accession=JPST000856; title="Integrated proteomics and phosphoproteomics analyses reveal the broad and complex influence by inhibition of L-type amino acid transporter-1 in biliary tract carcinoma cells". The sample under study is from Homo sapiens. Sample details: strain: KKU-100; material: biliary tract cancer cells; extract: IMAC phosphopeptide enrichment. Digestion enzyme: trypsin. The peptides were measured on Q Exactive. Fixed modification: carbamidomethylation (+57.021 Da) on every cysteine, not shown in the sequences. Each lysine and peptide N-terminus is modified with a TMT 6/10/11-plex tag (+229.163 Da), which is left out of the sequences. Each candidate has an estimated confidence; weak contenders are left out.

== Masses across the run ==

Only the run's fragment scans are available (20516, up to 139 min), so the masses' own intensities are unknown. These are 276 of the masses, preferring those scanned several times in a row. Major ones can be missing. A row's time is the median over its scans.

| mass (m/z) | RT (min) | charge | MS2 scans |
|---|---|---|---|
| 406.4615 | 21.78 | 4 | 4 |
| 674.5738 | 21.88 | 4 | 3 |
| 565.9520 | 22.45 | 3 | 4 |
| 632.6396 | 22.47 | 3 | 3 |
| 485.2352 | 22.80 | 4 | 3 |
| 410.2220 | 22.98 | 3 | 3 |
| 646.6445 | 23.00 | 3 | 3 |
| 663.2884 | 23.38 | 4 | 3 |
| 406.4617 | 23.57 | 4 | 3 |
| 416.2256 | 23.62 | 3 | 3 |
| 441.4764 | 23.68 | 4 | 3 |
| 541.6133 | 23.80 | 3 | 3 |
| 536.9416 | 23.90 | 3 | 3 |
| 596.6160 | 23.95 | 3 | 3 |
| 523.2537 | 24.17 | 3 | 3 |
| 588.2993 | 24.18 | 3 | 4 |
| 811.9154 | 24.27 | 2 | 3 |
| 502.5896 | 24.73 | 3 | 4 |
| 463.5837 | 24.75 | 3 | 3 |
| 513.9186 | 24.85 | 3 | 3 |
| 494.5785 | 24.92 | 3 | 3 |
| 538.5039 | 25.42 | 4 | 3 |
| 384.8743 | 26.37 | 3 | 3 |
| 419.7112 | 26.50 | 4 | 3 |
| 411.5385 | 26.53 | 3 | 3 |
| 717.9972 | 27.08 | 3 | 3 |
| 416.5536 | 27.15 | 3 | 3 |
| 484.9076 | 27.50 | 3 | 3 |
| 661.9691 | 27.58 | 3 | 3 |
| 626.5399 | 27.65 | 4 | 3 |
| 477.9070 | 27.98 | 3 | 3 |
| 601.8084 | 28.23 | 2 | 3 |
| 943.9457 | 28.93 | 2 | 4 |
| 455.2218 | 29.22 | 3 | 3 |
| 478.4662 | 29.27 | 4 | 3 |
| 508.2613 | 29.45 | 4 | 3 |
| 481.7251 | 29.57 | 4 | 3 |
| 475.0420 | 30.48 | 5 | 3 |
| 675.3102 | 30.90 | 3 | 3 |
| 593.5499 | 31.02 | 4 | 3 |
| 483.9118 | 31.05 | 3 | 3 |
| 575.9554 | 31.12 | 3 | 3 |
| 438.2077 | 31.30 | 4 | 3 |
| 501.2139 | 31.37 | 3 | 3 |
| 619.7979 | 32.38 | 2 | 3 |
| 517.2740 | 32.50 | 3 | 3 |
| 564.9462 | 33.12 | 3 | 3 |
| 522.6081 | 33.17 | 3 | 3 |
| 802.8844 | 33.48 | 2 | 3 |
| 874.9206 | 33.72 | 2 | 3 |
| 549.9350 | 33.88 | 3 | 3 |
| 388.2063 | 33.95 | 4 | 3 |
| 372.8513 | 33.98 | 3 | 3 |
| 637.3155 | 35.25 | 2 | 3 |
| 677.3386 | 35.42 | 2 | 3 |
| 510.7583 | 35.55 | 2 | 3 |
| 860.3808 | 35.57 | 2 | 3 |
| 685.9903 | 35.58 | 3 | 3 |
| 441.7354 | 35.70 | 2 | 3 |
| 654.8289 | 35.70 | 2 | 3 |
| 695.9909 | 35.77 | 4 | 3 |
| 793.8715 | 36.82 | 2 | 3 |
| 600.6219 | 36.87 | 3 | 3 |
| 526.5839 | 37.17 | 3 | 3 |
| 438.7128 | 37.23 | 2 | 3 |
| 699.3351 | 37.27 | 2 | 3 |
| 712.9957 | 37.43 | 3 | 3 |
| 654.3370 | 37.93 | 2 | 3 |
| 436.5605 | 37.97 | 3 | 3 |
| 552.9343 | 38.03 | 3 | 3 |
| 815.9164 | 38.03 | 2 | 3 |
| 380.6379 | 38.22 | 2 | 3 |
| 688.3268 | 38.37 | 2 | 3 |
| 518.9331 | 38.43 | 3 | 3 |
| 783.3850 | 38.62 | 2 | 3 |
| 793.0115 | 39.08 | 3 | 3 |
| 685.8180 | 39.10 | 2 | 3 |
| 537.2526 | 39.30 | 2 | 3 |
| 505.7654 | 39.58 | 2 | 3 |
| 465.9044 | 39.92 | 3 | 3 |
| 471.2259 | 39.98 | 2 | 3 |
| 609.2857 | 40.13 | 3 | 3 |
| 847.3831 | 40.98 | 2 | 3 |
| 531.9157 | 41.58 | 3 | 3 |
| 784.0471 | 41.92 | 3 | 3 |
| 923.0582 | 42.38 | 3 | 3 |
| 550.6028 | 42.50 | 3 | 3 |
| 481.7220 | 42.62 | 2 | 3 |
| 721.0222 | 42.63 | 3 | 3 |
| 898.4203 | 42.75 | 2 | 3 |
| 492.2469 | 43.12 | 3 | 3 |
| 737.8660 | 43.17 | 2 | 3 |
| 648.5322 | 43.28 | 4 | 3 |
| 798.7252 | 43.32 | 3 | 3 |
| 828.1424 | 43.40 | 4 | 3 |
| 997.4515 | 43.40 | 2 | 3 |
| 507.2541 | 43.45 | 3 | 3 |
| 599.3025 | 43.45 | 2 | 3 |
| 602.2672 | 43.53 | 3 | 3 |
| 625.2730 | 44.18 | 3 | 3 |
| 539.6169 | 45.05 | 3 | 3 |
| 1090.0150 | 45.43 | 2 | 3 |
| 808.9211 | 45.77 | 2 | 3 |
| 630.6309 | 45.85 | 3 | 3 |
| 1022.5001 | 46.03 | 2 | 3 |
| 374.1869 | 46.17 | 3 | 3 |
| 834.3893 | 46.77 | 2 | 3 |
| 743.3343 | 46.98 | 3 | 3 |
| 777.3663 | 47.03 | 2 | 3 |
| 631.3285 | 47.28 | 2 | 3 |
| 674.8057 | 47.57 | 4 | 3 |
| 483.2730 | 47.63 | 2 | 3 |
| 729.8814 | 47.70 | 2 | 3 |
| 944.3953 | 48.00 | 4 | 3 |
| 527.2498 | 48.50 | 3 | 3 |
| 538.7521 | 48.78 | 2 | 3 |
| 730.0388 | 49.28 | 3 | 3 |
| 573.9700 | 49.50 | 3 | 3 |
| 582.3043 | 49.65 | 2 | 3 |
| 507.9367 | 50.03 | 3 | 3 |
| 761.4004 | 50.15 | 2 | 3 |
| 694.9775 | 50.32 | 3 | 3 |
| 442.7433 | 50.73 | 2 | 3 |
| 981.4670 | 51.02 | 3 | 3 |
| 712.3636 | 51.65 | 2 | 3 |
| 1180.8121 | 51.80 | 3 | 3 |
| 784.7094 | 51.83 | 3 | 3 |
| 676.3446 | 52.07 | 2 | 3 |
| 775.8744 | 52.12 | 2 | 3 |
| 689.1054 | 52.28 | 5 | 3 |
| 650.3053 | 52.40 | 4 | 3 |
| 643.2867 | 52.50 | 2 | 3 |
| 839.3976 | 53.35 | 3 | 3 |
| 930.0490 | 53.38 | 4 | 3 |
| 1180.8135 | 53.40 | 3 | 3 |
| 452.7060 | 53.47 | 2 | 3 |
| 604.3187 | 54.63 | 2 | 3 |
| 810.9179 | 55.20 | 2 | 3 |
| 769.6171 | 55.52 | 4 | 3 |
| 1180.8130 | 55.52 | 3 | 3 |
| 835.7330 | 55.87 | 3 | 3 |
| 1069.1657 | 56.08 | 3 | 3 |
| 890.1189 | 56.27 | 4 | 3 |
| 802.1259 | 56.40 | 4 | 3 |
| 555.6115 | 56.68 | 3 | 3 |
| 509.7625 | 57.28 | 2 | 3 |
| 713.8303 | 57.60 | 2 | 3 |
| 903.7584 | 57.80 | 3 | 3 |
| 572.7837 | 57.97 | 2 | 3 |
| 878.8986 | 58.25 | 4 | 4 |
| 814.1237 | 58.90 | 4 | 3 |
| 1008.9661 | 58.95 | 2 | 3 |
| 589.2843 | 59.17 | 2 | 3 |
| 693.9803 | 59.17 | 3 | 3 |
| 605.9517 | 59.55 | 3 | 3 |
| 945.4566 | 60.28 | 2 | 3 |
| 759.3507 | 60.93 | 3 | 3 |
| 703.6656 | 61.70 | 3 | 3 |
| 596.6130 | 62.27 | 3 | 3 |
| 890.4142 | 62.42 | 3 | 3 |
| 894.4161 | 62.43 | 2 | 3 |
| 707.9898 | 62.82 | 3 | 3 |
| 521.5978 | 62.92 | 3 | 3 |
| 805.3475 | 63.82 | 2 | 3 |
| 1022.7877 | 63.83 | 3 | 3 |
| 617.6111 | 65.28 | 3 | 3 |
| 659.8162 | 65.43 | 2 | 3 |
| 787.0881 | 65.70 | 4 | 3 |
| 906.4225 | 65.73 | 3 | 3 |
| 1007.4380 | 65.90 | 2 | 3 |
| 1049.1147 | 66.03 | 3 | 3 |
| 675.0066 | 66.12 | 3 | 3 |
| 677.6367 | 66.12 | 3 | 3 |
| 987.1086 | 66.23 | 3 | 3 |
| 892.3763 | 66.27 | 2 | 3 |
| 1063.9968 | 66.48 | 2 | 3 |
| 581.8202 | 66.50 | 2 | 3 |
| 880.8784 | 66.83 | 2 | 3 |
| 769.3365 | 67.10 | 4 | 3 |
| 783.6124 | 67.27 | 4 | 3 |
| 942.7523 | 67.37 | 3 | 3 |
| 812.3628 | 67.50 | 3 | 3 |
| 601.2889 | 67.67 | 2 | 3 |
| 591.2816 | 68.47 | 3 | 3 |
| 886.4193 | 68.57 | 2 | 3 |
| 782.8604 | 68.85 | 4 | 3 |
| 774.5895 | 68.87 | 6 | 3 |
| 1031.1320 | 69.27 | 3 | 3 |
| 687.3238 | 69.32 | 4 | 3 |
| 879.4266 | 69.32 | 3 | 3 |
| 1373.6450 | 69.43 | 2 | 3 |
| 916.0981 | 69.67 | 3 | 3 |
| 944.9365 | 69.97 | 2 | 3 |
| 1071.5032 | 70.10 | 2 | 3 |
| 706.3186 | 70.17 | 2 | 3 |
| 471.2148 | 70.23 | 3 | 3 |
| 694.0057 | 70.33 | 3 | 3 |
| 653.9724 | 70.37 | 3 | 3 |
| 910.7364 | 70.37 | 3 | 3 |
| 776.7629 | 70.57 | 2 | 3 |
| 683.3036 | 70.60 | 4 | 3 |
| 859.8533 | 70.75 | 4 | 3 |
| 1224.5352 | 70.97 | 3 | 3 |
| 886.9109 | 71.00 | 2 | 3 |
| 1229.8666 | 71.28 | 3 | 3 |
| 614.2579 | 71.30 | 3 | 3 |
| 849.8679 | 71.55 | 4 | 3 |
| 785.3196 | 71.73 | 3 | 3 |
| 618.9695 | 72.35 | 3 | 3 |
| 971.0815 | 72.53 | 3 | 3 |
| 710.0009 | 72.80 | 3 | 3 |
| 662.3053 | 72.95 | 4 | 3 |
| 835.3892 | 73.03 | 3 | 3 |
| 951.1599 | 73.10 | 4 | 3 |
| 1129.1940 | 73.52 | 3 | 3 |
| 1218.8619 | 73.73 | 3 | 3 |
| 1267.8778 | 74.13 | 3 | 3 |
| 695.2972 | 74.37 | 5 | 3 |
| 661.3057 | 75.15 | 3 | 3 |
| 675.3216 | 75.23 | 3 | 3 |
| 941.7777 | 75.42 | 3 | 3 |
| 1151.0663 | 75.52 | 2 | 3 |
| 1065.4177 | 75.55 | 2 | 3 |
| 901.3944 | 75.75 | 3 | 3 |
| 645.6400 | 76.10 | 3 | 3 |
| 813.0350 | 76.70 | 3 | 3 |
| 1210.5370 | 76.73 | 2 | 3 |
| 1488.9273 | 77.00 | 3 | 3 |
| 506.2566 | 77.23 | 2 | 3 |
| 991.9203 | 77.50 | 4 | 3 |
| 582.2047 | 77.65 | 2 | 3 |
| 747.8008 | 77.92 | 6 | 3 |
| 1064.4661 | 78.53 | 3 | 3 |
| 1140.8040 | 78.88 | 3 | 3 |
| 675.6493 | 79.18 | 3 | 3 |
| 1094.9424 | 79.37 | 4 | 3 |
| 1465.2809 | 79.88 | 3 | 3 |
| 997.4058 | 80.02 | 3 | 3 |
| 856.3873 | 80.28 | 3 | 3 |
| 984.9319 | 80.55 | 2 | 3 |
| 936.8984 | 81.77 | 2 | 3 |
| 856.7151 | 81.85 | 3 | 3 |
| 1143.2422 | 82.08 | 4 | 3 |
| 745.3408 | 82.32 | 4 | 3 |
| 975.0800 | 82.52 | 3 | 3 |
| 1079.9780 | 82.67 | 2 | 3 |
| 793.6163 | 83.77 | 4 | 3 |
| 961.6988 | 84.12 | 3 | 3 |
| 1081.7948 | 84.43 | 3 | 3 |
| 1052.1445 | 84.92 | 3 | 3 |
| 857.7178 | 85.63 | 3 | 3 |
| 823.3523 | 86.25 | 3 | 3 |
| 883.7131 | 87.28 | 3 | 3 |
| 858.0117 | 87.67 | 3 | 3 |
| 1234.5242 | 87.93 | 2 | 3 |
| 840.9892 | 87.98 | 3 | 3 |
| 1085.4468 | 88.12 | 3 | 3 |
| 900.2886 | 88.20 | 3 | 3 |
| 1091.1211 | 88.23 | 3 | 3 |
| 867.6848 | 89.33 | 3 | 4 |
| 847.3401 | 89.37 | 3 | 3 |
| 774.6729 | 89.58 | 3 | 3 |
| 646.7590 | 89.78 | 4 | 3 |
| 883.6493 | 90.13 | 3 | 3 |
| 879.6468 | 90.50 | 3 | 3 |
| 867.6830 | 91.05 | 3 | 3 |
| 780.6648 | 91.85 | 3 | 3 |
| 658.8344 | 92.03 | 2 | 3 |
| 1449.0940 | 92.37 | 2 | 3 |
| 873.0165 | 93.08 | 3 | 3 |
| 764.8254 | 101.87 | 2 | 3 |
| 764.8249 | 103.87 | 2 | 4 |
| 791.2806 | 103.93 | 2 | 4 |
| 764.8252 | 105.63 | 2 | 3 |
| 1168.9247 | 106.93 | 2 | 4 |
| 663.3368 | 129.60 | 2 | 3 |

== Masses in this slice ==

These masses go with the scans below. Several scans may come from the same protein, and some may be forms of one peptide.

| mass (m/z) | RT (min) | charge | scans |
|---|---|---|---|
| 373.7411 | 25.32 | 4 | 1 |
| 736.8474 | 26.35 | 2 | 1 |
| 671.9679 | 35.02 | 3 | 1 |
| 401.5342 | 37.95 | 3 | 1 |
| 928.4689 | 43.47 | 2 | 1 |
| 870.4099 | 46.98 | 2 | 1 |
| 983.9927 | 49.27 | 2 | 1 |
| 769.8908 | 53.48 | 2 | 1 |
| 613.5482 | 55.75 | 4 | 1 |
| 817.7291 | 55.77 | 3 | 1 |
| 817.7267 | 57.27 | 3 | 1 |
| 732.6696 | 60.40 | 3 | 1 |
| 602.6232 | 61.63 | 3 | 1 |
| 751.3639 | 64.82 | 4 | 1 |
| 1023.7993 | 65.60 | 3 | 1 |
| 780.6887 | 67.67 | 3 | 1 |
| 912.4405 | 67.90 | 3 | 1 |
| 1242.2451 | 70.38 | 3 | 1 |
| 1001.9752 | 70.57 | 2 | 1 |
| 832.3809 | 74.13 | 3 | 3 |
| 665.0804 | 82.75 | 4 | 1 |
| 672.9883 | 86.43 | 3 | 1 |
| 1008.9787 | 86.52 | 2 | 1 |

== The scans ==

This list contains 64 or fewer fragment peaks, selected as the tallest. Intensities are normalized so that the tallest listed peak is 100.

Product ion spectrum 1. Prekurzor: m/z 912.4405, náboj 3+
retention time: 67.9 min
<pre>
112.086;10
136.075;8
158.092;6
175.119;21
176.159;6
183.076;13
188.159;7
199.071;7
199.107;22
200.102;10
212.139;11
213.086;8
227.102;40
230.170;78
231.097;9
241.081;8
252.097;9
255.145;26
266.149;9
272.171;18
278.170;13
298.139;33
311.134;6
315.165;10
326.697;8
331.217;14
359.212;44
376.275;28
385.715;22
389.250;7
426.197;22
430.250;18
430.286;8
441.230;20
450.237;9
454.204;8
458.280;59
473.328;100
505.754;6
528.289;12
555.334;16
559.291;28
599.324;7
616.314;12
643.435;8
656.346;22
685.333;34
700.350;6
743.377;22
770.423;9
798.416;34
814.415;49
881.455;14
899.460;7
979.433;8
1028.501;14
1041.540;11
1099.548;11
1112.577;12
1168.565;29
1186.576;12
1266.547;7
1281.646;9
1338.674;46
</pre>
Fragment assignments:
- 112.086: imm. R-17
- 158.092: y1-17
- 175.119: y1
- 199.107: PE-28 internal
- 200.102: AQ internal
- 213.086: TE-18 internal
- 227.102: PE internal
- 230.170: tag ion
- 231.097: TE internal
- 255.145: y2-17
- 272.171: y2
- 298.139: PEA internal
- 315.165: VASG internal
- 331.217: a1
- 359.212: b1
- 426.197: PEAQ internal
- 430.250: b2
- 528.289: y6
- 559.291: b3
- 599.324: y7
- 616.314: b4
- 656.346: y8
- 685.333: b5-98
- 743.377: y9
- 798.416: b6-98
- 814.415: y10
- 899.460: b7-98
- 979.433: b7-18
- 1028.501: b8-98
- 1041.540: y12
- 1099.548: b9-98
- 1112.577: y13
- 1186.576: b10-98
- 1266.547: b10-18
- 1338.674: y15
Proposed peptides:
  EAEGS[Phospho]LTEASLPEAQVASGAGAGAPR (0.95)
From: EH domain-binding protein 1-like protein 1 (EHBP1L1, Q8N3D4)

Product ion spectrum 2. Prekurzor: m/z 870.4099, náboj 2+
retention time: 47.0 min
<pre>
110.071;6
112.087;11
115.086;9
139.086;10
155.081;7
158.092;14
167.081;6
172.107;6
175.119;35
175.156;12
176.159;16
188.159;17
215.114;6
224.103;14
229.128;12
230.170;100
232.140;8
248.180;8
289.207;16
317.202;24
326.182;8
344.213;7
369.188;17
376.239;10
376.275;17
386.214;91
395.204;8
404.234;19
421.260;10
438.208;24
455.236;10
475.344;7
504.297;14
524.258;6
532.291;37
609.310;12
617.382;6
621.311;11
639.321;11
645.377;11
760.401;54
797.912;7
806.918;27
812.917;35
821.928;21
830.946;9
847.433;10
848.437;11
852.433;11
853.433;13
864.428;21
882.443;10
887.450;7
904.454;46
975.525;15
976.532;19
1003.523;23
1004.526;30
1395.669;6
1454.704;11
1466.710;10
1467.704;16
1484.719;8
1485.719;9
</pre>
Fragment assignments:
- 112.087: imm. R-17
- 155.081: PG internal
- 158.092: y1-17
- 175.119: y1
- 215.114: y2-17
- 230.170: tag ion
- 232.140: y2
- 289.207: a1
- 317.202: b1
- 369.188: y4-17
- 376.239: a2
- 386.214: y4
- 404.234: b2
- 455.236: y5-98
- 504.297: a3
- 532.291: b3
- 617.382: a4
- 639.321: y7-98
- 645.377: b4
- 760.401: b5
- 847.433: b6
- 882.443: y10-98
- 904.454: b7
- 975.525: a8
- 976.532: a8+i
- 1003.523: b8
Proposed peptides:
  SSQLDSGVPSS[Phospho]PGGR (0.95)
From: Ubiquitin carboxyl-terminal hydrolase 31 (USP31, Q70CQ4)

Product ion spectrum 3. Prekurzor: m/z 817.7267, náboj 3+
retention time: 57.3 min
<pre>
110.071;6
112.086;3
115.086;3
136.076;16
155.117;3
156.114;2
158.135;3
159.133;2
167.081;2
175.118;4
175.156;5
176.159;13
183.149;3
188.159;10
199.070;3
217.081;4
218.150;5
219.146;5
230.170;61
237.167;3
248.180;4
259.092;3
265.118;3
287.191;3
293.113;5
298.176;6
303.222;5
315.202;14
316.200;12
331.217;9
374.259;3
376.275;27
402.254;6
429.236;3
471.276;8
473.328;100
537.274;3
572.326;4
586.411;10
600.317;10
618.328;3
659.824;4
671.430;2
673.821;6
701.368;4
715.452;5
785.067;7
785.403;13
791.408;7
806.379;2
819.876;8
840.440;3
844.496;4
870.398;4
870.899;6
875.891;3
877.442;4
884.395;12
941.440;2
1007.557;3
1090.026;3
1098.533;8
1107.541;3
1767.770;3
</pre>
Fragment assignments:
- 112.086: imm. R-17
- 136.076: imm. Y
- 199.070: SE-18 internal
- 217.081: SE internal
- 230.170: tag ion
- 237.167: y2(2+)
- 259.092: EE internal
- 265.118: EY-28 internal
- 293.113: EY internal
- 303.222: a1
- 331.217: b1
- 374.259: a2
- 376.275: y1
- 402.254: b2
- 429.236: b6-98(2+)
- 471.276: b3-98
- 473.328: y2
- 537.274: b8-98(2+)
- 586.411: y3
- 600.317: b4-98
- 673.821: b11-98(2+)
- 701.368: b5-98
- 715.452: y4
- 785.067: p-98(3+)
- 785.403: p-98(3+)+i
- 819.876: b13-98(2+)
- 844.496: y5
- 877.442: y13(2+)
- 884.395: b14-98(2+)
- 1007.557: y6
- 1767.770: b14-98
Proposed peptides:
  TAS[Phospho]ETRSEGSEYEEIPK (0.60)
  TASET[Phospho]RSEGSEYEEIPK (0.40)
The fragments leave the site open.
From: Protein PRRC2A (PRRC2A, P48634)

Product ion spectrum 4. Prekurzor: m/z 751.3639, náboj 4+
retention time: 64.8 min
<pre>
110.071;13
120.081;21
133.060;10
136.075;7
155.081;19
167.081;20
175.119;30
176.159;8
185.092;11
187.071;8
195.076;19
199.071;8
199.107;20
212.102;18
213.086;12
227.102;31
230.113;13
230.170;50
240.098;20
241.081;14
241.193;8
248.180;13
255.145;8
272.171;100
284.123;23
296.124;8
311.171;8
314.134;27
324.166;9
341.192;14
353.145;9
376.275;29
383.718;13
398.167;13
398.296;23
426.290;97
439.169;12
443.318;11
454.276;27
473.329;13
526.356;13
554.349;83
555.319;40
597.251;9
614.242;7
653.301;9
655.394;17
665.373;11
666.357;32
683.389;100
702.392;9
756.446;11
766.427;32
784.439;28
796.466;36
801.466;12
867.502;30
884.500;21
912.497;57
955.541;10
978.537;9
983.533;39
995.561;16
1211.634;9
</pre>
Fragment assignments:
- 155.081: PG internal
- 167.081: SP-18 internal
- 175.119: y1
- 185.092: SP internal
- 187.071: GE internal
- 199.107: PE-28 internal
- 212.102: TQ-18 internal
- 227.102: PE internal
- 230.113: TQ internal
- 230.170: tag ion
- 255.145: y2-17
- 272.171: y2
- 284.123: PGE internal
- 296.124: PES-18 internal
- 314.134: PES internal
- 341.192: y3-98
- 398.167: PGEN internal
- 398.296: a2
- 426.290: b2
- 439.169: y3
- 454.276: y4-98
- 526.356: a3
- 554.349: b3
- 555.319: y5-98
- 597.251: PESPGE internal
- 614.242: PGENSE internal
- 653.301: y5
- 655.394: a4
- 683.389: b4
- 756.446: a5
- 766.427: b5-18
- 784.439: b5
- 796.466: y7-98
- 867.502: y8-98
- 884.500: a6
- 912.497: b6
- 955.541: a7
- 983.533: b7
- 995.561: y9-98
- 1211.634: y11-98
Proposed peptides:
  PVQETQAPESPGENSEQALQTLS[Phospho]PR (0.99)
From: Mitochondrial antiviral-signaling protein (MAVS, Q7Z434)

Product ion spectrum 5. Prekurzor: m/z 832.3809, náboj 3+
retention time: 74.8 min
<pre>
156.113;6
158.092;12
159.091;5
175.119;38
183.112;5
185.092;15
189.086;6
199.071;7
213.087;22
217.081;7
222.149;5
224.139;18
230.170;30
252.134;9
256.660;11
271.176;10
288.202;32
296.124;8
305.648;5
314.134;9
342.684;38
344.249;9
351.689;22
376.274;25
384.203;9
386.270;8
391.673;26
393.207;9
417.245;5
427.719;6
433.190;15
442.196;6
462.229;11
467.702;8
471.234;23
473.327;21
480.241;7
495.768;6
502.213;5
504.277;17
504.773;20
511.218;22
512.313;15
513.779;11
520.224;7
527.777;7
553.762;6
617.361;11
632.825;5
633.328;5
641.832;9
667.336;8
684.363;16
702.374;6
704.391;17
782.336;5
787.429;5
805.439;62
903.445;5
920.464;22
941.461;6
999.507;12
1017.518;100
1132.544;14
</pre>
Fragment assignments:
- 158.092: y1-17
- 175.119: y1
- 185.092: DP-28 internal
- 189.086: TS internal
- 199.071: DT-18 internal
- 213.087: DP internal
- 217.081: DT internal
- 222.149: b2(2+)
- 230.170: tag ion
- 256.660: b3-98(2+)
- 271.176: y2-17
- 288.202: y2
- 296.124: PDT-18 internal
- 305.648: b3(2+)
- 314.134: PDT internal
- 342.684: b5-98(2+)
- 386.270: b1
- 391.673: b5(2+)
- 393.207: b6-98(2+)
- 417.245: y3
- 433.190: b6-18(2+)
- 442.196: b6(2+)
- 504.277: y4
- 512.313: b3-98
- 520.224: b8-98(2+)
- 617.361: y5
- 684.363: b5-98
- 704.391: y6
- 782.336: b5
- 787.429: y7-18
- 805.439: y7
- 903.445: y8-17
- 920.464: y8
- 999.507: y9-18
- 1017.518: y9
- 1132.544: y10
Proposed peptides:
  RGS[Phospho]GDTSS[Phospho]LIDPDTSLSELR (0.55)
  RGS[Phospho]GDTS[Phospho]SLIDPDTSLSELR (0.35)
  RGS[Phospho]GDT[Phospho]SSLIDPDTSLSELR (0.10)
The fragments leave the site open.
From: Leucine-rich repeat flightless-interacting protein 2 (LRRFIP2, Q9Y608)

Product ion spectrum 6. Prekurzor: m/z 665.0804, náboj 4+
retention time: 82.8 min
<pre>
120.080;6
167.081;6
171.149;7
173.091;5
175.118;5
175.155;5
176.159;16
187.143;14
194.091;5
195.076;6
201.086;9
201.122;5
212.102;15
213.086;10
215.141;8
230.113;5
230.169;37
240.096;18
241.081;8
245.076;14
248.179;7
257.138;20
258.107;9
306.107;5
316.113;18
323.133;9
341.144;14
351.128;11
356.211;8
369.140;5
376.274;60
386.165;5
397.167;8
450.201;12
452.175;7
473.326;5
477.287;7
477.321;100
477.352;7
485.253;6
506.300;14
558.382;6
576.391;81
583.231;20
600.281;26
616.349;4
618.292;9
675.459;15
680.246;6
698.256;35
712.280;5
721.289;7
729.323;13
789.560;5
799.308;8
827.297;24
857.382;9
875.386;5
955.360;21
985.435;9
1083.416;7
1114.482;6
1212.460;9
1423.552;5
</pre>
Fragment assignments:
- 173.091: AE-28 internal
- 201.086: AE internal
- 201.122: VT internal
- 212.102: QT-18 internal
- 230.113: QT internal
- 230.169: tag ion
- 240.096: EQ-18 internal
- 245.076: ED internal
- 258.107: EQ internal
- 316.113: AED internal
- 356.211: b2-98
- 376.274: y1
- 386.165: EQQ internal
- 397.167: b1
- 477.321: y2
- 485.253: b3-98
- 558.382: y3-18
- 576.391: y3
- 583.231: b3
- 600.281: b4-98
- 675.459: y4
- 680.246: b4-18
- 698.256: b4
- 729.323: b5-98
- 799.308: a5
- 827.297: b5
- 857.382: b6-98
- 955.360: b6
- 985.435: b7-98
- 1083.416: b7
- 1114.482: b8-98
- 1212.460: b8
- 1423.552: b10-18
Proposed peptides:
  S[Phospho]GEDEQQEQTIAEDLVVTK (0.99)
From: Proliferation-associated protein 2G4 (PA2G4, Q9UQ80)

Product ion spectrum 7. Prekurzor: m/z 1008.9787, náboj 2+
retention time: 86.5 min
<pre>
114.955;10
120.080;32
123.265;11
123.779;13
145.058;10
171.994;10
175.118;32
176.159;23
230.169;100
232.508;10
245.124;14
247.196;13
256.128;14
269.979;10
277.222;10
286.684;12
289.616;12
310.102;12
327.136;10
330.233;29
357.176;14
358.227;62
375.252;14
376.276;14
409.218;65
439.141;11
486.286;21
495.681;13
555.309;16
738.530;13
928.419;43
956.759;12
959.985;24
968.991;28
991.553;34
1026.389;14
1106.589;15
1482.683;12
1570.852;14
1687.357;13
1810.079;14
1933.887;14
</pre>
Fragment assignments:
- 120.080: imm. F
- 175.118: y1
- 230.169: tag ion
- 245.124: y2-17
- 330.233: a1
- 357.176: LQD internal
- 358.227: b1
- 409.218: y3
- 486.286: b2
- 555.309: b3-98
- 928.419: b6-98
- 959.985: p-98(2+)
- 991.553: y8
- 1026.389: b6
- 1106.589: y9
Proposed peptides:
  QQS[Phospho]EEDLLLQDFSR (0.99)
From: Translocon-associated protein subunit gamma (SSR3, Q9UNL2)

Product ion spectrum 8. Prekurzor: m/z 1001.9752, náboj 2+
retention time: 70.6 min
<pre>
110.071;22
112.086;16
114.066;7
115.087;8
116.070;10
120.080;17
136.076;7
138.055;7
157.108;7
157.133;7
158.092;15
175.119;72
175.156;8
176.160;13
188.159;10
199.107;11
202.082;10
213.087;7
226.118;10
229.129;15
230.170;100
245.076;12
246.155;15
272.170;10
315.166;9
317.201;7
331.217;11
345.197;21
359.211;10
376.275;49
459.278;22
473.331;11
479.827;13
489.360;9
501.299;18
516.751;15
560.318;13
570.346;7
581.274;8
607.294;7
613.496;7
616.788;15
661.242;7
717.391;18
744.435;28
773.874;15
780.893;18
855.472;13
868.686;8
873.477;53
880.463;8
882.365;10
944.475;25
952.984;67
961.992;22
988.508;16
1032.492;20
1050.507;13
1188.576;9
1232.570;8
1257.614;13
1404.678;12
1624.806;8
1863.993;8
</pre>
Fragment assignments:
- 112.086: imm. R-17
- 120.080: imm. F
- 157.108: y1-18
- 158.092: y1-17
- 175.119: y1
- 202.082: SN internal
- 229.129: y2-17
- 230.170: tag ion
- 245.076: ED internal
- 246.155: y2
- 315.166: LSN internal
- 317.201: a1
- 345.197: b1
- 501.299: b2
- 516.751: b7-98(2+)
- 560.318: y5
- 581.274: b8-98(2+)
- 616.788: b9-98(2+)
- 717.391: b4-98
- 744.435: y7
- 773.874: b12-98(2+)
- 780.893: y14-98(2+)
- 855.472: y8-18
- 873.477: y8
- 952.984: p-98(2+)
- 988.508: y9
- 1032.492: b7-98
- 1188.576: y11
- 1232.570: b9-98
- 1257.614: y12-98
- 1404.678: y13-98
Proposed peptides:
  DRFS[Phospho]AEDEALSNIAR (0.99)
From: Leucine-rich repeat flightless-interacting protein 2 (LRRFIP2, Q9Y608)

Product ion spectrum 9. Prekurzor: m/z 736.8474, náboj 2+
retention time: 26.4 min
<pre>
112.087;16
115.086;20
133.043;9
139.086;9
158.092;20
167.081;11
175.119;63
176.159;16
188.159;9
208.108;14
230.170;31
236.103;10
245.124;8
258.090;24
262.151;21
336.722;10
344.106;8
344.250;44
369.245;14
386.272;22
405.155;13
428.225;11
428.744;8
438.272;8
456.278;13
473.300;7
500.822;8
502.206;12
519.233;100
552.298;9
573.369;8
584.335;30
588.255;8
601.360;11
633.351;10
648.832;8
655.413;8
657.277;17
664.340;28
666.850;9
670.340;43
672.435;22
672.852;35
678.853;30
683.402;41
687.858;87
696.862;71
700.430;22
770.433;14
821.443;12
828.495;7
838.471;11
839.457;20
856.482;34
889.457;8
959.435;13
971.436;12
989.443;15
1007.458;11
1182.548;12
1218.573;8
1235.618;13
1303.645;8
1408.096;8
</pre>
Fragment assignments:
- 112.087: imm. R-17
- 133.043: imm. C(cam)
- 158.092: y1-17
- 175.119: y1
- 230.170: tag ion
- 245.124: y2-17
- 258.090: PC internal
- 262.151: y2
- 386.272: b1
- 405.155: y3-17
- 428.744: b6-98(2+)
- 456.278: b2-17
- 473.300: b2
- 502.206: y4-17
- 519.233: y4
- 573.369: a3
- 584.335: b3-17
- 588.255: y5-98
- 601.360: b3
- 672.435: a4
- 683.402: b4-17
- 687.858: p-98(2+)
- 700.430: b4
- 770.433: b5-17
- 856.482: b6-98
- 989.443: y9-98
Proposed peptides:
  RSQVSS[Phospho]PCSR (0.99)
From: Adenine DNA glycosylase (MUTYH, Q9UIF7)

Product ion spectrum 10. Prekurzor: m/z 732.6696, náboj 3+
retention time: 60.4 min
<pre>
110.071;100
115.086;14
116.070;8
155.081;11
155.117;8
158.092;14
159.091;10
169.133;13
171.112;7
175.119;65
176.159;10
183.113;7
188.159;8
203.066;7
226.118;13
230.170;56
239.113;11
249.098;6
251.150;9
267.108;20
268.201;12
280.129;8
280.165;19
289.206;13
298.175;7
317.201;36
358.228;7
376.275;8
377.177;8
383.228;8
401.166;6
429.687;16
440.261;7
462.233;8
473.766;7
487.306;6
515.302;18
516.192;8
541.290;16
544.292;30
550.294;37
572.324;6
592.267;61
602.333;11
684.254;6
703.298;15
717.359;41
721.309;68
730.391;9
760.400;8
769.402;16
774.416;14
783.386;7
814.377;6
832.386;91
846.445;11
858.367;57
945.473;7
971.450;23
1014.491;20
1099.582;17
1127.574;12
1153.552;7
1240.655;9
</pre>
Fragment assignments:
- 110.071: imm. H
- 158.092: y1-17
- 175.119: y1
- 203.066: SD internal
- 230.170: tag ion
- 239.113: HE-28 internal
- 249.098: HE-18 internal
- 251.150: LH internal
- 267.108: HE internal
- 289.206: a1
- 317.201: b1
- 377.177: y3
- 401.166: PTSD internal
- 429.687: y7(2+)
- 487.306: a3
- 515.302: b3
- 516.192: PTSDD internal
- 592.267: y5
- 602.333: b4
- 703.298: y6-18
- 717.359: b5
- 721.309: y6
- 814.377: b6-18
- 832.386: b6
- 858.367: y7
- 945.473: b7
- 971.450: y8
- 1014.491: b8-98
- 1127.574: b9-98
- 1153.552: y10-98
- 1240.655: b10-98
Proposed peptides:
  SPTSDDIS[Phospho]LLHESQSDR (0.99)
From: RING finger protein 11 (RNF11, Q9Y3C5)

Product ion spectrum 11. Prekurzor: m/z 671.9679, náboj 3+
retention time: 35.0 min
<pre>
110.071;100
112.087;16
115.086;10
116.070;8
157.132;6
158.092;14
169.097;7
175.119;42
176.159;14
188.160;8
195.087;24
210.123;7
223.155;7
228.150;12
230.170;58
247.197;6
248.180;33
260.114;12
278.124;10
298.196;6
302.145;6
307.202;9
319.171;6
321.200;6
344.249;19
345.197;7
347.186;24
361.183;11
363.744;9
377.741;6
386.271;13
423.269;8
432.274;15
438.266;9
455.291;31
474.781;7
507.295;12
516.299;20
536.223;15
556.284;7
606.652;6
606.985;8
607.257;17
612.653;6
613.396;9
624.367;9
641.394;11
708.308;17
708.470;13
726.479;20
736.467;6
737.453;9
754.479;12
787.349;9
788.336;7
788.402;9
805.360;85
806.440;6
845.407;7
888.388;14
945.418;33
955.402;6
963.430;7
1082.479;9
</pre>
Fragment assignments:
- 110.071: imm. H
- 112.087: imm. R-17
- 158.092: y1-17
- 169.097: PA internal
- 175.119: y1
- 195.087: HG internal
- 228.150: b2-98(2+)
- 230.170: tag ion
- 302.145: y3-17
- 319.171: y3
- 361.183: b4(2+)
- 386.271: b1
- 455.291: b2-98
- 536.223: y5
- 556.284: b8-98(2+)
- 607.257: y6
- 708.308: y7
- 736.467: b5-98
- 787.349: y8-18
- 788.336: y8-17
- 805.360: y8
- 945.418: y10-98
- 1082.479: y11-98
Proposed peptides:
  RS[Phospho]PALHGT[Phospho]PTAGCGSR (0.99)
From: Structure-specific endonuclease subunit SLX4 (SLX4, Q8IY92)

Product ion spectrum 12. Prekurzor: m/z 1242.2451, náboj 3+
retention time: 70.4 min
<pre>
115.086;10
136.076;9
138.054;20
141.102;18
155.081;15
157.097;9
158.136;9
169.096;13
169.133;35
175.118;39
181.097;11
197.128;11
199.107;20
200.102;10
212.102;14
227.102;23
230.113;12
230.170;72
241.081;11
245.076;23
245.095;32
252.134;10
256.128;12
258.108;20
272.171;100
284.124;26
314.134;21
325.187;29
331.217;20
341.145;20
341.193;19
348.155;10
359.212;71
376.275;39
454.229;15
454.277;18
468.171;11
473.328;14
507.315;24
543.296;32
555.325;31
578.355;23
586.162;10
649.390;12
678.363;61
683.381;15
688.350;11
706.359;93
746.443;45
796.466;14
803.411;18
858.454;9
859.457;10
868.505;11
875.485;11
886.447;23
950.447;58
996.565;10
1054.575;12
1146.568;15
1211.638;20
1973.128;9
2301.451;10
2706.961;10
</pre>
Fragment assignments:
- 136.076: imm. Y
- 175.118: y1
- 230.170: tag ion
- 272.171: y2
- 284.124: PGE internal
- 314.134: PES internal
- 325.187: PVQ internal
- 331.217: a1
- 341.193: y3-98
- 348.155: PSY internal
- 359.212: b1
- 454.229: PVQE internal
- 454.277: y4-98
- 543.296: b3
- 555.325: y5-98
- 678.363: a4
- 683.381: y6-98
- 688.350: b4-18
- 706.359: b4
- 796.466: y7-98
- 803.411: b5
- 886.447: b6-64
- 950.447: b6
- 1146.568: b8
- 1211.638: y11-98
Proposed peptides:
  EPSYPM[Oxidation]PVQETQAPESPGENSEQALQTLS[Phospho]PR via the M+2 peak (0.75)
  EPSYPM[Oxidation]PVQETQAPESPGEN[Deamidated]SEQALQTLS[Phospho]PR via the M+1 peak (0.10)
A deamidated peptide is hard to tell from a heavier isotope of the unmodified one.
From: Mitochondrial antiviral-signaling protein (MAVS, Q7Z434)

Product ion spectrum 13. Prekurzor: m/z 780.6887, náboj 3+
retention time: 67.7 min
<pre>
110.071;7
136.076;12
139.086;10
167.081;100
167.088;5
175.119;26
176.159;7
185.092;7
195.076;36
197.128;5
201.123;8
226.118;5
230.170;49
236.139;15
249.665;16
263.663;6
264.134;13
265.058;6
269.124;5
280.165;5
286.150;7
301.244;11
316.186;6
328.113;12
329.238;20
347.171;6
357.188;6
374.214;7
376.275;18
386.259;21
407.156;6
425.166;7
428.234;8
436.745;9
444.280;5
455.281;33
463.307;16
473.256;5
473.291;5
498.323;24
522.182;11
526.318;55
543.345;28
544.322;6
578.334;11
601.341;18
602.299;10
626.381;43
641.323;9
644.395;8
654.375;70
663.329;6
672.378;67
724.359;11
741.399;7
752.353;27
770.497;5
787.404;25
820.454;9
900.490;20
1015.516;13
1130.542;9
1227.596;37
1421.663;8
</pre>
Fragment assignments:
- 175.119: y1
- 226.118: QP internal
- 230.170: tag ion
- 265.058: PS[Phospho] internal
- 286.150: y2-17
- 301.244: a1
- 328.113: PDD internal
- 329.238: b1
- 357.188: y3-17
- 374.214: y3
- 386.259: b2
- 425.166: PPDD internal
- 455.281: b3-98
- 526.318: b4-98
- 544.322: y5
- 601.341: y6
- 654.375: b5-98
- 672.378: y7
- 724.359: a5
- 752.353: b5
- 787.404: y8
- 900.490: y9
- 1015.516: y10
- 1130.542: y11
- 1227.596: y12
Proposed peptides:
  VGS[Phospho]AQPS[Phospho]PPDDLDAGGLAQR (0.99)
From: EH domain-binding protein 1-like protein 1 (EHBP1L1, Q8N3D4)

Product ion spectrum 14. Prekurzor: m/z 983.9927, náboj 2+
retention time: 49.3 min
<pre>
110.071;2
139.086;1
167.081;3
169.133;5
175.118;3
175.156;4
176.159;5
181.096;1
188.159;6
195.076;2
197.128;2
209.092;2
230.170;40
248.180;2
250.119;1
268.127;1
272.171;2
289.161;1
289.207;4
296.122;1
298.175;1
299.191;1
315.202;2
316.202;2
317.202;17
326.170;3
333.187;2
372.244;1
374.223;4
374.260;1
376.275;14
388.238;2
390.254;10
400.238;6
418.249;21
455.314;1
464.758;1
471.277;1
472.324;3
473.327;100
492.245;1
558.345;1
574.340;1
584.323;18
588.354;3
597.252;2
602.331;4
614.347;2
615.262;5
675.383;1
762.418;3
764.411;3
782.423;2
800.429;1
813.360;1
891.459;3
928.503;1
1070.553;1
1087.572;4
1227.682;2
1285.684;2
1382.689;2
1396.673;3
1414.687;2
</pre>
Fragment assignments:
- 169.133: PV-28 internal
- 197.128: PV internal
- 230.170: tag ion
- 289.207: a1
- 298.175: TPV internal
- 317.202: b1
- 326.170: PVE internal
- 376.275: y1
- 390.254: a2
- 400.238: b2-18
- 418.249: b2
- 455.314: y2-18
- 473.327: y2
- 584.323: b4-98
- 588.354: y3
- 615.262: PVESSD internal
- 675.383: y4
- 762.418: y5
- 782.423: b6-98
- 891.459: y6
- 1070.553: y8-17
- 1087.572: y8
- 1285.684: y10
- 1396.673: b12-98
Proposed peptides:
  STPS[Phospho]PTPVESSDPK (0.75)
  STPSPT[Phospho]PVESSDPK (0.20)
The fragments leave the site open.
From: Zinc finger protein 358 (ZNF358, Q9NW07)

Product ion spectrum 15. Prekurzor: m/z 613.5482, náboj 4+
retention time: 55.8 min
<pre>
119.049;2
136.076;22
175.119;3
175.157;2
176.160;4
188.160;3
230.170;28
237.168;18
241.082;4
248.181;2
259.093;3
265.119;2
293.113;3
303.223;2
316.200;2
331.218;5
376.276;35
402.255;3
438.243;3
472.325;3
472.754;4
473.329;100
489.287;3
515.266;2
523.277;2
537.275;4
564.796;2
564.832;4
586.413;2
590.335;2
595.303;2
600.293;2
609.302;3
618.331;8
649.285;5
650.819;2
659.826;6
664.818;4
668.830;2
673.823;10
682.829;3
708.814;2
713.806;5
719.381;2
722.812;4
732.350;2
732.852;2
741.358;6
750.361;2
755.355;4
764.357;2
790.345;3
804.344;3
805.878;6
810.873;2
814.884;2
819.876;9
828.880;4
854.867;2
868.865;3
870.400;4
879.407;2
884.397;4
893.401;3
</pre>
Fragment assignments:
- 136.076: imm. Y
- 230.170: tag ion
- 237.168: y2(2+)
- 241.082: EE-18 internal
- 259.093: EE internal
- 265.119: EY-28 internal
- 293.113: EY internal
- 303.223: a1
- 331.218: b1
- 376.276: y1
- 402.255: b2
- 438.243: b6(2+)
- 472.754: b7-98(2+)
- 473.329: y2
- 489.287: b3
- 537.275: b8-98(2+)
- 586.413: y3
- 590.335: a4
- 618.331: b4
- 649.285: b10-18(2+)
- 673.823: b11-98(2+)
- 713.806: b11-18(2+)
- 719.381: b5
- 722.812: b11(2+)
- 755.355: b12-98(2+)
- 804.344: b12(2+)
- 819.876: b13-98(2+)
- 868.865: b13(2+)
- 884.397: b14-98(2+)
Proposed peptides:
  TASETRS[Phospho]EGSEYEEIPK (0.95)
From: Protein PRRC2A (PRRC2A, P48634)

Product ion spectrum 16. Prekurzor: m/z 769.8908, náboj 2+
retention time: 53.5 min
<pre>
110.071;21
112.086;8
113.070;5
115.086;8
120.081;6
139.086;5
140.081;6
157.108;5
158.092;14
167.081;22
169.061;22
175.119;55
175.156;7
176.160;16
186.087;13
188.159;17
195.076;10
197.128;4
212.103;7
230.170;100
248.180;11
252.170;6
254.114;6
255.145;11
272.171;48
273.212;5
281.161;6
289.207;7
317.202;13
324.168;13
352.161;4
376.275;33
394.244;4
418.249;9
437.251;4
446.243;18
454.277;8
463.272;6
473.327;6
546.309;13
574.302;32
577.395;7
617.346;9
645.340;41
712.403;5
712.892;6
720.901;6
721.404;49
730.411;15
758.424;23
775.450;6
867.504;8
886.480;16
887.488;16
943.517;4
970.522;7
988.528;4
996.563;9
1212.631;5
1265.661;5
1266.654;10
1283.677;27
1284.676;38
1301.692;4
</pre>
Fragment assignments:
- 112.086: imm. R-17
- 157.108: y1-18
- 158.092: y1-17
- 175.119: y1
- 230.170: tag ion
- 255.145: y2-17
- 272.171: y2
- 289.207: a1
- 317.202: b1
- 418.249: a2
- 446.243: b2
- 454.277: y4-98
- 546.309: a3
- 574.302: b3
- 617.346: a4
- 645.340: b4
- 720.901: p-98(2+)
- 758.424: b5
- 867.504: y8-98
- 886.480: b6
- 887.488: b6+i
Proposed peptides:
  SEQALQTLS[Phospho]PR (0.98)
From: Mitochondrial antiviral-signaling protein (MAVS, Q7Z434)

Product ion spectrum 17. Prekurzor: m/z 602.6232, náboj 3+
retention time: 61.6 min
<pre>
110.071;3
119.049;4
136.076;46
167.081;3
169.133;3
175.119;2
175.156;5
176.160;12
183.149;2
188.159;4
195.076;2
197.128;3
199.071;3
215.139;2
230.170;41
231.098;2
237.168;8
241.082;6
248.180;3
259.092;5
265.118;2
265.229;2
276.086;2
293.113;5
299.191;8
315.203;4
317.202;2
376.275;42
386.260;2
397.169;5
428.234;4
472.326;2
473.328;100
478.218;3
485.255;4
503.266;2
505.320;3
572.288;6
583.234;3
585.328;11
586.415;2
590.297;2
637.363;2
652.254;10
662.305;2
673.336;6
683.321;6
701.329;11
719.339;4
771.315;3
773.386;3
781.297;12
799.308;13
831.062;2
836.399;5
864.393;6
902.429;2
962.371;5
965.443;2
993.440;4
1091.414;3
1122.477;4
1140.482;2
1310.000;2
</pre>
Compared with scan 15, this peptide measures about 645.32 Da lighter. Shared peaks include that scan's y1, y2, y2(2+) and y3.
Fragment assignments:
- 136.076: imm. Y
- 230.170: tag ion
- 231.098: EE-28 internal
- 237.168: y2(2+)
- 241.082: EE-18 internal
- 259.092: EE internal
- 265.118: EY-28 internal
- 293.113: EY internal
- 376.275: y1
- 397.169: b1
- 428.234: b2-98
- 473.328: y2
- 485.255: b3-98
- 572.288: b4-98
- 583.234: b3
- 586.415: y3
- 652.254: b4-18
- 701.329: b5-98
- 771.315: a5
- 781.297: b5-18
- 799.308: b5
- 864.393: b6-98
- 962.371: b6
- 993.440: b7-98
- 1091.414: b7
- 1122.477: b8-98
Proposed peptides:
  S[Phospho]EGSEYEEIPK (0.98)
From: Protein PRRC2A (PRRC2A, P48634) (or a close relative)

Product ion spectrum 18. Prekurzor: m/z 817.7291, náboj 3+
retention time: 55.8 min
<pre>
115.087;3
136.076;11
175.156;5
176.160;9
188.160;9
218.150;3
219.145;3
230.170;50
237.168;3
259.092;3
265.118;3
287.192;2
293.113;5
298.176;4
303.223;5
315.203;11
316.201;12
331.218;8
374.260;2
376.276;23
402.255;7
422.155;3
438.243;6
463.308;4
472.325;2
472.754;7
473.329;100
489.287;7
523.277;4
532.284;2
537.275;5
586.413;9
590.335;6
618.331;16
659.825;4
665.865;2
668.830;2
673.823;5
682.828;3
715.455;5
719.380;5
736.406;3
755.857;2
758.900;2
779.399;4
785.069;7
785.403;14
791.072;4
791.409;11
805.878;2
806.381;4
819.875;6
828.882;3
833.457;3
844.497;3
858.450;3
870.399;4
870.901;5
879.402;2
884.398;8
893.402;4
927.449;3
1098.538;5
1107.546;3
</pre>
Same neutral mass as scan 15, in a different charge state and at about the same time. The peaks in common include scan 15's b3, b4, b5, b6(2+), y1, y2, y2(2+) and y3.
Fragment assignments:
- 136.076: imm. Y
- 230.170: tag ion
- 237.168: y2(2+)
- 259.092: EE internal
- 265.118: EY-28 internal
- 293.113: EY internal
- 303.223: a1
- 331.218: b1
- 374.260: a2
- 376.276: y1
- 402.255: b2
- 422.155: EYE internal
- 438.243: b6(2+)
- 472.754: b7-98(2+)
- 473.329: y2
- 489.287: b3
- 537.275: b8-98(2+)
- 586.413: y3
- 590.335: a4
- 618.331: b4
- 673.823: b11-98(2+)
- 715.455: y4
- 719.380: b5
- 785.069: p-98(3+)
- 785.403: p-98(3+)+i
- 819.875: b13-98(2+)
- 844.497: y5
- 858.450: b6-17
- 884.398: b14-98(2+)
Proposed peptides:
  TASETRS[Phospho]EGSEYEEIPK (0.98)
From: Protein PRRC2A (PRRC2A, P48634)

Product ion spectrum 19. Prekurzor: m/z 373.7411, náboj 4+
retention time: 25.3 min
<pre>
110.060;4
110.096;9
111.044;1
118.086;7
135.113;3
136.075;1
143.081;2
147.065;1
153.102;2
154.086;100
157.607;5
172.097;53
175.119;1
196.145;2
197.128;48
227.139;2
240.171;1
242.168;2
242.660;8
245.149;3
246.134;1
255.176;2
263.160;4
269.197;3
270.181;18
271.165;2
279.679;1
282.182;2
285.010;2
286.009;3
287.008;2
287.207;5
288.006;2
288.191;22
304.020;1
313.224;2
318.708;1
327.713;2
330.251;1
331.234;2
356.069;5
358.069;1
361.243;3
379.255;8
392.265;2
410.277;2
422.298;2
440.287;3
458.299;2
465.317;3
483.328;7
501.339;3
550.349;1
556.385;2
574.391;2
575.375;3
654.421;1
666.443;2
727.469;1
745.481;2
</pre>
Fragment assignments: nothing assigned
Proposed peptides: no peptide assigned

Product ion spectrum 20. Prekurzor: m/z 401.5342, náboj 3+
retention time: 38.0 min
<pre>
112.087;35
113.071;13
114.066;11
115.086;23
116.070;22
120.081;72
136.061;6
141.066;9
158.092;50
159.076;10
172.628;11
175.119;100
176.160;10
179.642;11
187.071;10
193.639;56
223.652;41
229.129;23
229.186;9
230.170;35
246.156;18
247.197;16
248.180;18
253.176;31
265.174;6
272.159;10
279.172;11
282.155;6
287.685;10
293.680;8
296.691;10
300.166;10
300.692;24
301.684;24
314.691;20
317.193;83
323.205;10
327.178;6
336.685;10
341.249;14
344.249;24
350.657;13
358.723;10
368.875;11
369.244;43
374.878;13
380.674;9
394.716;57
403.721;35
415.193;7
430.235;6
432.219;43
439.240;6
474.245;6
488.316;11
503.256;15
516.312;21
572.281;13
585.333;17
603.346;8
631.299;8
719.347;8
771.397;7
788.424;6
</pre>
Fragment assignments:
- 112.087: imm. R-17
- 120.081: imm. F
- 158.092: y1-17
- 159.076: AD-28 internal
- 175.119: y1
- 187.071: AD internal
- 193.639: b1(2+)
- 229.129: y2-17
- 230.170: tag ion
- 246.156: y2
- 300.166: y3-17
- 301.684: b3-98(2+)
- 317.193: y3
- 368.875: p-98(3+)
- 394.716: b5-98(2+)
- 415.193: y4-17
- 430.235: b6-98(2+)
- 432.219: y4
- 503.256: y5
- 516.312: b2-17
- 572.281: y6-98
- 719.347: y7-98
- 788.424: b5-98
Proposed peptides:
  RFS[Phospho]ADAAR (0.99)
From: Probable ATP-dependent RNA helicase DDX52 (DDX52, Q9Y2R4)

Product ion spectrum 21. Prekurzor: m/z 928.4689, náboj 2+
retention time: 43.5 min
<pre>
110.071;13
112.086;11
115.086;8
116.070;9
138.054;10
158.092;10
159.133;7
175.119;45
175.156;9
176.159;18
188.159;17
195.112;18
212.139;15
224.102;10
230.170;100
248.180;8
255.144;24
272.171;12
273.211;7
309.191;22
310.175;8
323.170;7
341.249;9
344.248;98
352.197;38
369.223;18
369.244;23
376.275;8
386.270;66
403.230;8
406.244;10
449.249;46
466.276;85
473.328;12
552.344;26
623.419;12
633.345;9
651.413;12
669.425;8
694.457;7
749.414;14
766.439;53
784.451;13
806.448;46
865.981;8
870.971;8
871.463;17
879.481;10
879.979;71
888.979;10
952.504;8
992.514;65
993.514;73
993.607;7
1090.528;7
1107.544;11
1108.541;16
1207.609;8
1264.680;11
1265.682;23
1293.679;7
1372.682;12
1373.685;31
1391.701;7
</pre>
Fragment assignments:
- 112.086: imm. R-17
- 158.092: y1-17
- 175.119: y1
- 195.112: PP internal
- 230.170: tag ion
- 255.144: y2-17
- 272.171: y2
- 352.197: y3-17
- 369.223: y3
- 386.270: b1
- 449.249: y4-17
- 466.276: y4
- 552.344: b3-98
- 651.413: b4-98
- 766.439: b5-98
- 806.448: y8
- 879.481: p-98(2+)
- 952.504: b7-98
- 992.514: y10
- 993.514: y10+i
- 1107.544: y11
- 1372.682: y14-98
Proposed peptides:
  RPS[Phospho]VN[Deamidated]GEPGSVPPPR (0.90)
From: EH domain-binding protein 1-like protein 1 (EHBP1L1, Q8N3D4)

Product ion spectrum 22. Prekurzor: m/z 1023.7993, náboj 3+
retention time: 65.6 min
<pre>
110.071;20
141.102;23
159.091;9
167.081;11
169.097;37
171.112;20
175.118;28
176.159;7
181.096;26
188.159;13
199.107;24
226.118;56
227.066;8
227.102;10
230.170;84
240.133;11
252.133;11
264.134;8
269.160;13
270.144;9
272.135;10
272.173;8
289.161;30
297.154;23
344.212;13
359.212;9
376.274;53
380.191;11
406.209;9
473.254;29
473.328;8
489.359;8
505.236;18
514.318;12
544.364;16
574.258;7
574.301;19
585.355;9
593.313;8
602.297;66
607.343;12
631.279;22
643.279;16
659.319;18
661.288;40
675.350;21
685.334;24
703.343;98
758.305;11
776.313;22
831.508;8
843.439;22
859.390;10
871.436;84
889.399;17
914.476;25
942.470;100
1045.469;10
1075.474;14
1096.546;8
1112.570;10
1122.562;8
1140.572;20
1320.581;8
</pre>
Fragment assignments:
- 141.102: PA-28 internal
- 159.091: imm. W
- 169.097: PA internal
- 171.112: TP-28 internal
- 175.118: y1
- 181.096: TP-18 internal
- 199.107: TP internal
- 226.118: PAG internal
- 230.170: tag ion
- 240.133: PAA internal
- 252.133: TPA-18 internal
- 270.144: TPA internal
- 272.135: y2-17
- 289.161: y2
- 297.154: PAGA internal
- 344.212: b1
- 473.254: b2
- 505.236: y4
- 574.258: y5-98
- 574.301: a3
- 602.297: b3
- 661.288: y6-98
- 675.350: a4
- 685.334: b4-18
- 703.343: b4
- 776.313: y7-98
- 843.439: a6
- 871.436: b6
- 889.399: y8-98
- 914.476: a7
- 942.470: b7
- 1075.474: y9-98
- 1112.570: a9
- 1122.562: b9-18
- 1140.572: b9
- 1320.581: y12-98
Proposed peptides:
  NEETPAAPTPAGATGGSSAWLDSS[Phospho]SENR (0.85)
From: Mitochondrial antiviral-signaling protein (MAVS, Q7Z434)

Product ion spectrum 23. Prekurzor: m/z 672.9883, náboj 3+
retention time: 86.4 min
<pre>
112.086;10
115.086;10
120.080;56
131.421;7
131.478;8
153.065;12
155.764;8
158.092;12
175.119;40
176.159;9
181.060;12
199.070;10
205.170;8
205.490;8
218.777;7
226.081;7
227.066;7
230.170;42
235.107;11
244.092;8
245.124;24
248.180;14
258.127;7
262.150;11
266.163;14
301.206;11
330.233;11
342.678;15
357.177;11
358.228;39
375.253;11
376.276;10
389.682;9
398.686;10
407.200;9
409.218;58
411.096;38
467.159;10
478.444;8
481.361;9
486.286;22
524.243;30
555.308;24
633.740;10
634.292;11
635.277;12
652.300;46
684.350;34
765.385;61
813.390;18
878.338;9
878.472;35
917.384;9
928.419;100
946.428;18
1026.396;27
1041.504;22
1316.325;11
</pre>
Same neutral mass as scan 7, in a different charge state and at about the same time. Recurring here: that scan's b1, b2, b6, y1 and y3.
Fragment assignments:
- 112.086: imm. R-17
- 120.080: imm. F
- 158.092: y1-17
- 175.119: y1
- 230.170: tag ion
- 235.107: FS internal
- 244.092: QD internal
- 245.124: y2-17
- 262.150: y2
- 330.233: a1
- 357.177: LQD internal
- 358.228: b1
- 409.218: y3
- 486.286: b2
- 524.243: y4
- 555.308: b3-98
- 634.292: y5-18
- 635.277: b3-18
- 652.300: y5
- 684.350: b4-98
- 765.385: y6
- 813.390: b5-98
- 878.472: y7
- 928.419: b6-98
- 1026.396: b6
- 1041.504: b7-98
Proposed peptides:
  QQS[Phospho]EEDLLLQDFSR (0.99)
From: Translocon-associated protein subunit gamma (SSR3, Q9UNL2)

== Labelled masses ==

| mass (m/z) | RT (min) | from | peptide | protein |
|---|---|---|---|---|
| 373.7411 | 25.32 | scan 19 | unlabelled | - |
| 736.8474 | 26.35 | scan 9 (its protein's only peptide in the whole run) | RSQVSS[Phospho]PCSR | MUTYH (rests on one peptide) |
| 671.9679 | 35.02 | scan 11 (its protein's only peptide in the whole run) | RS[Phospho]PALHGT[Phospho]PTAGCGSR | SLX4 (rests on one peptide) |
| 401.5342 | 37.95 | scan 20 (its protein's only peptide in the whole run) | RFS[Phospho]ADAAR | DDX52 (rests on one peptide) |
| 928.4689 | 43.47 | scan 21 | RPS[Phospho]VN[Deamidated]GEPGSVPPPR | EHBP1L1 |
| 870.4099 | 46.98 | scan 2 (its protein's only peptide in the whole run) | SSQLDSGVPSS[Phospho]PGGR | USP31 (rests on one peptide) |
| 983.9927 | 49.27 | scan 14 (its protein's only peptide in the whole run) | STPS[Phospho]PTPVESSDPK (site uncertain) | ZNF358 (rests on one peptide) |
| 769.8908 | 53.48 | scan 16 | SEQALQTLS[Phospho]PR | MAVS |
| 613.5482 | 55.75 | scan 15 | TASETRS[Phospho]EGSEYEEIPK | PRRC2A |
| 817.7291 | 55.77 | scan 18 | TASETRS[Phospho]EGSEYEEIPK | PRRC2A |
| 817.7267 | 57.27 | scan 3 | TAS[Phospho]ETRSEGSEYEEIPK (site uncertain) | PRRC2A |
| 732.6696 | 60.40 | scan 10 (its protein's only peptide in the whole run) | SPTSDDIS[Phospho]LLHESQSDR | RNF11 (rests on one peptide) |
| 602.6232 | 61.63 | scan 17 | S[Phospho]EGSEYEEIPK | PRRC2A (or a close relative) |
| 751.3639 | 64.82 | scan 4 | PVQETQAPESPGENSEQALQTLS[Phospho]PR | MAVS |
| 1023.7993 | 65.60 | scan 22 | NEETPAAPTPAGATGGSSAWLDSS[Phospho]SENR | MAVS |
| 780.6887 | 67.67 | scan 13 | VGS[Phospho]AQPS[Phospho]PPDDLDAGGLAQR | EHBP1L1 |
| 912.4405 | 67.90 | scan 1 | EAEGS[Phospho]LTEASLPEAQVASGAGAGAPR | EHBP1L1 |
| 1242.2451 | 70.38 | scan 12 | EPSYPM[Oxidation]PVQETQAPESPGENSEQALQTLS[Phospho]PR via the M+2 peak (uncertain) | MAVS |
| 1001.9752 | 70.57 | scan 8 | DRFS[Phospho]AEDEALSNIAR | LRRFIP2 |
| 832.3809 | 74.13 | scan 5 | RGS[Phospho]GDTSS[Phospho]LIDPDTSLSELR (site uncertain) | LRRFIP2 |
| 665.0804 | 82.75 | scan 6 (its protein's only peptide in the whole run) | S[Phospho]GEDEQQEQTIAEDLVVTK | PA2G4 (rests on one peptide) |
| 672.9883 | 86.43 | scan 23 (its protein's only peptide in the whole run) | QQS[Phospho]EEDLLLQDFSR | SSR3 (rests on one peptide) |
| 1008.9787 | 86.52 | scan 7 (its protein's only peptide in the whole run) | QQS[Phospho]EEDLLLQDFSR | SSR3 (rests on one peptide) |

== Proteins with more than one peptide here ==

- Scans 1, 13 and 21: 3 peptides of EH domain-binding protein 1-like protein 1 (EHBP1L1, Q8N3D4). These scans cover residues 989-1014, 1162-1181 and 1255-1269 of its 1523 residues.
- Scans 3, 15, 17 and 18: 2 peptides of Protein PRRC2A (PRRC2A, P48634). These scans cover residues 1083-1099 of its 2157 residues. 1 of the peptides could also come from a close relative.
- Scans 4, 12, 16 and 22: 4 peptides of Mitochondrial antiviral-signaling protein (MAVS, Q7Z434). These scans cover residues 137-167 and 385-412 of its 540 residues.
- Scans 5 and 8: 2 peptides of Leucine-rich repeat flightless-interacting protein 2 (LRRFIP2, Q9Y608). These scans cover residues 15-29 and 326-345 of its 721 residues.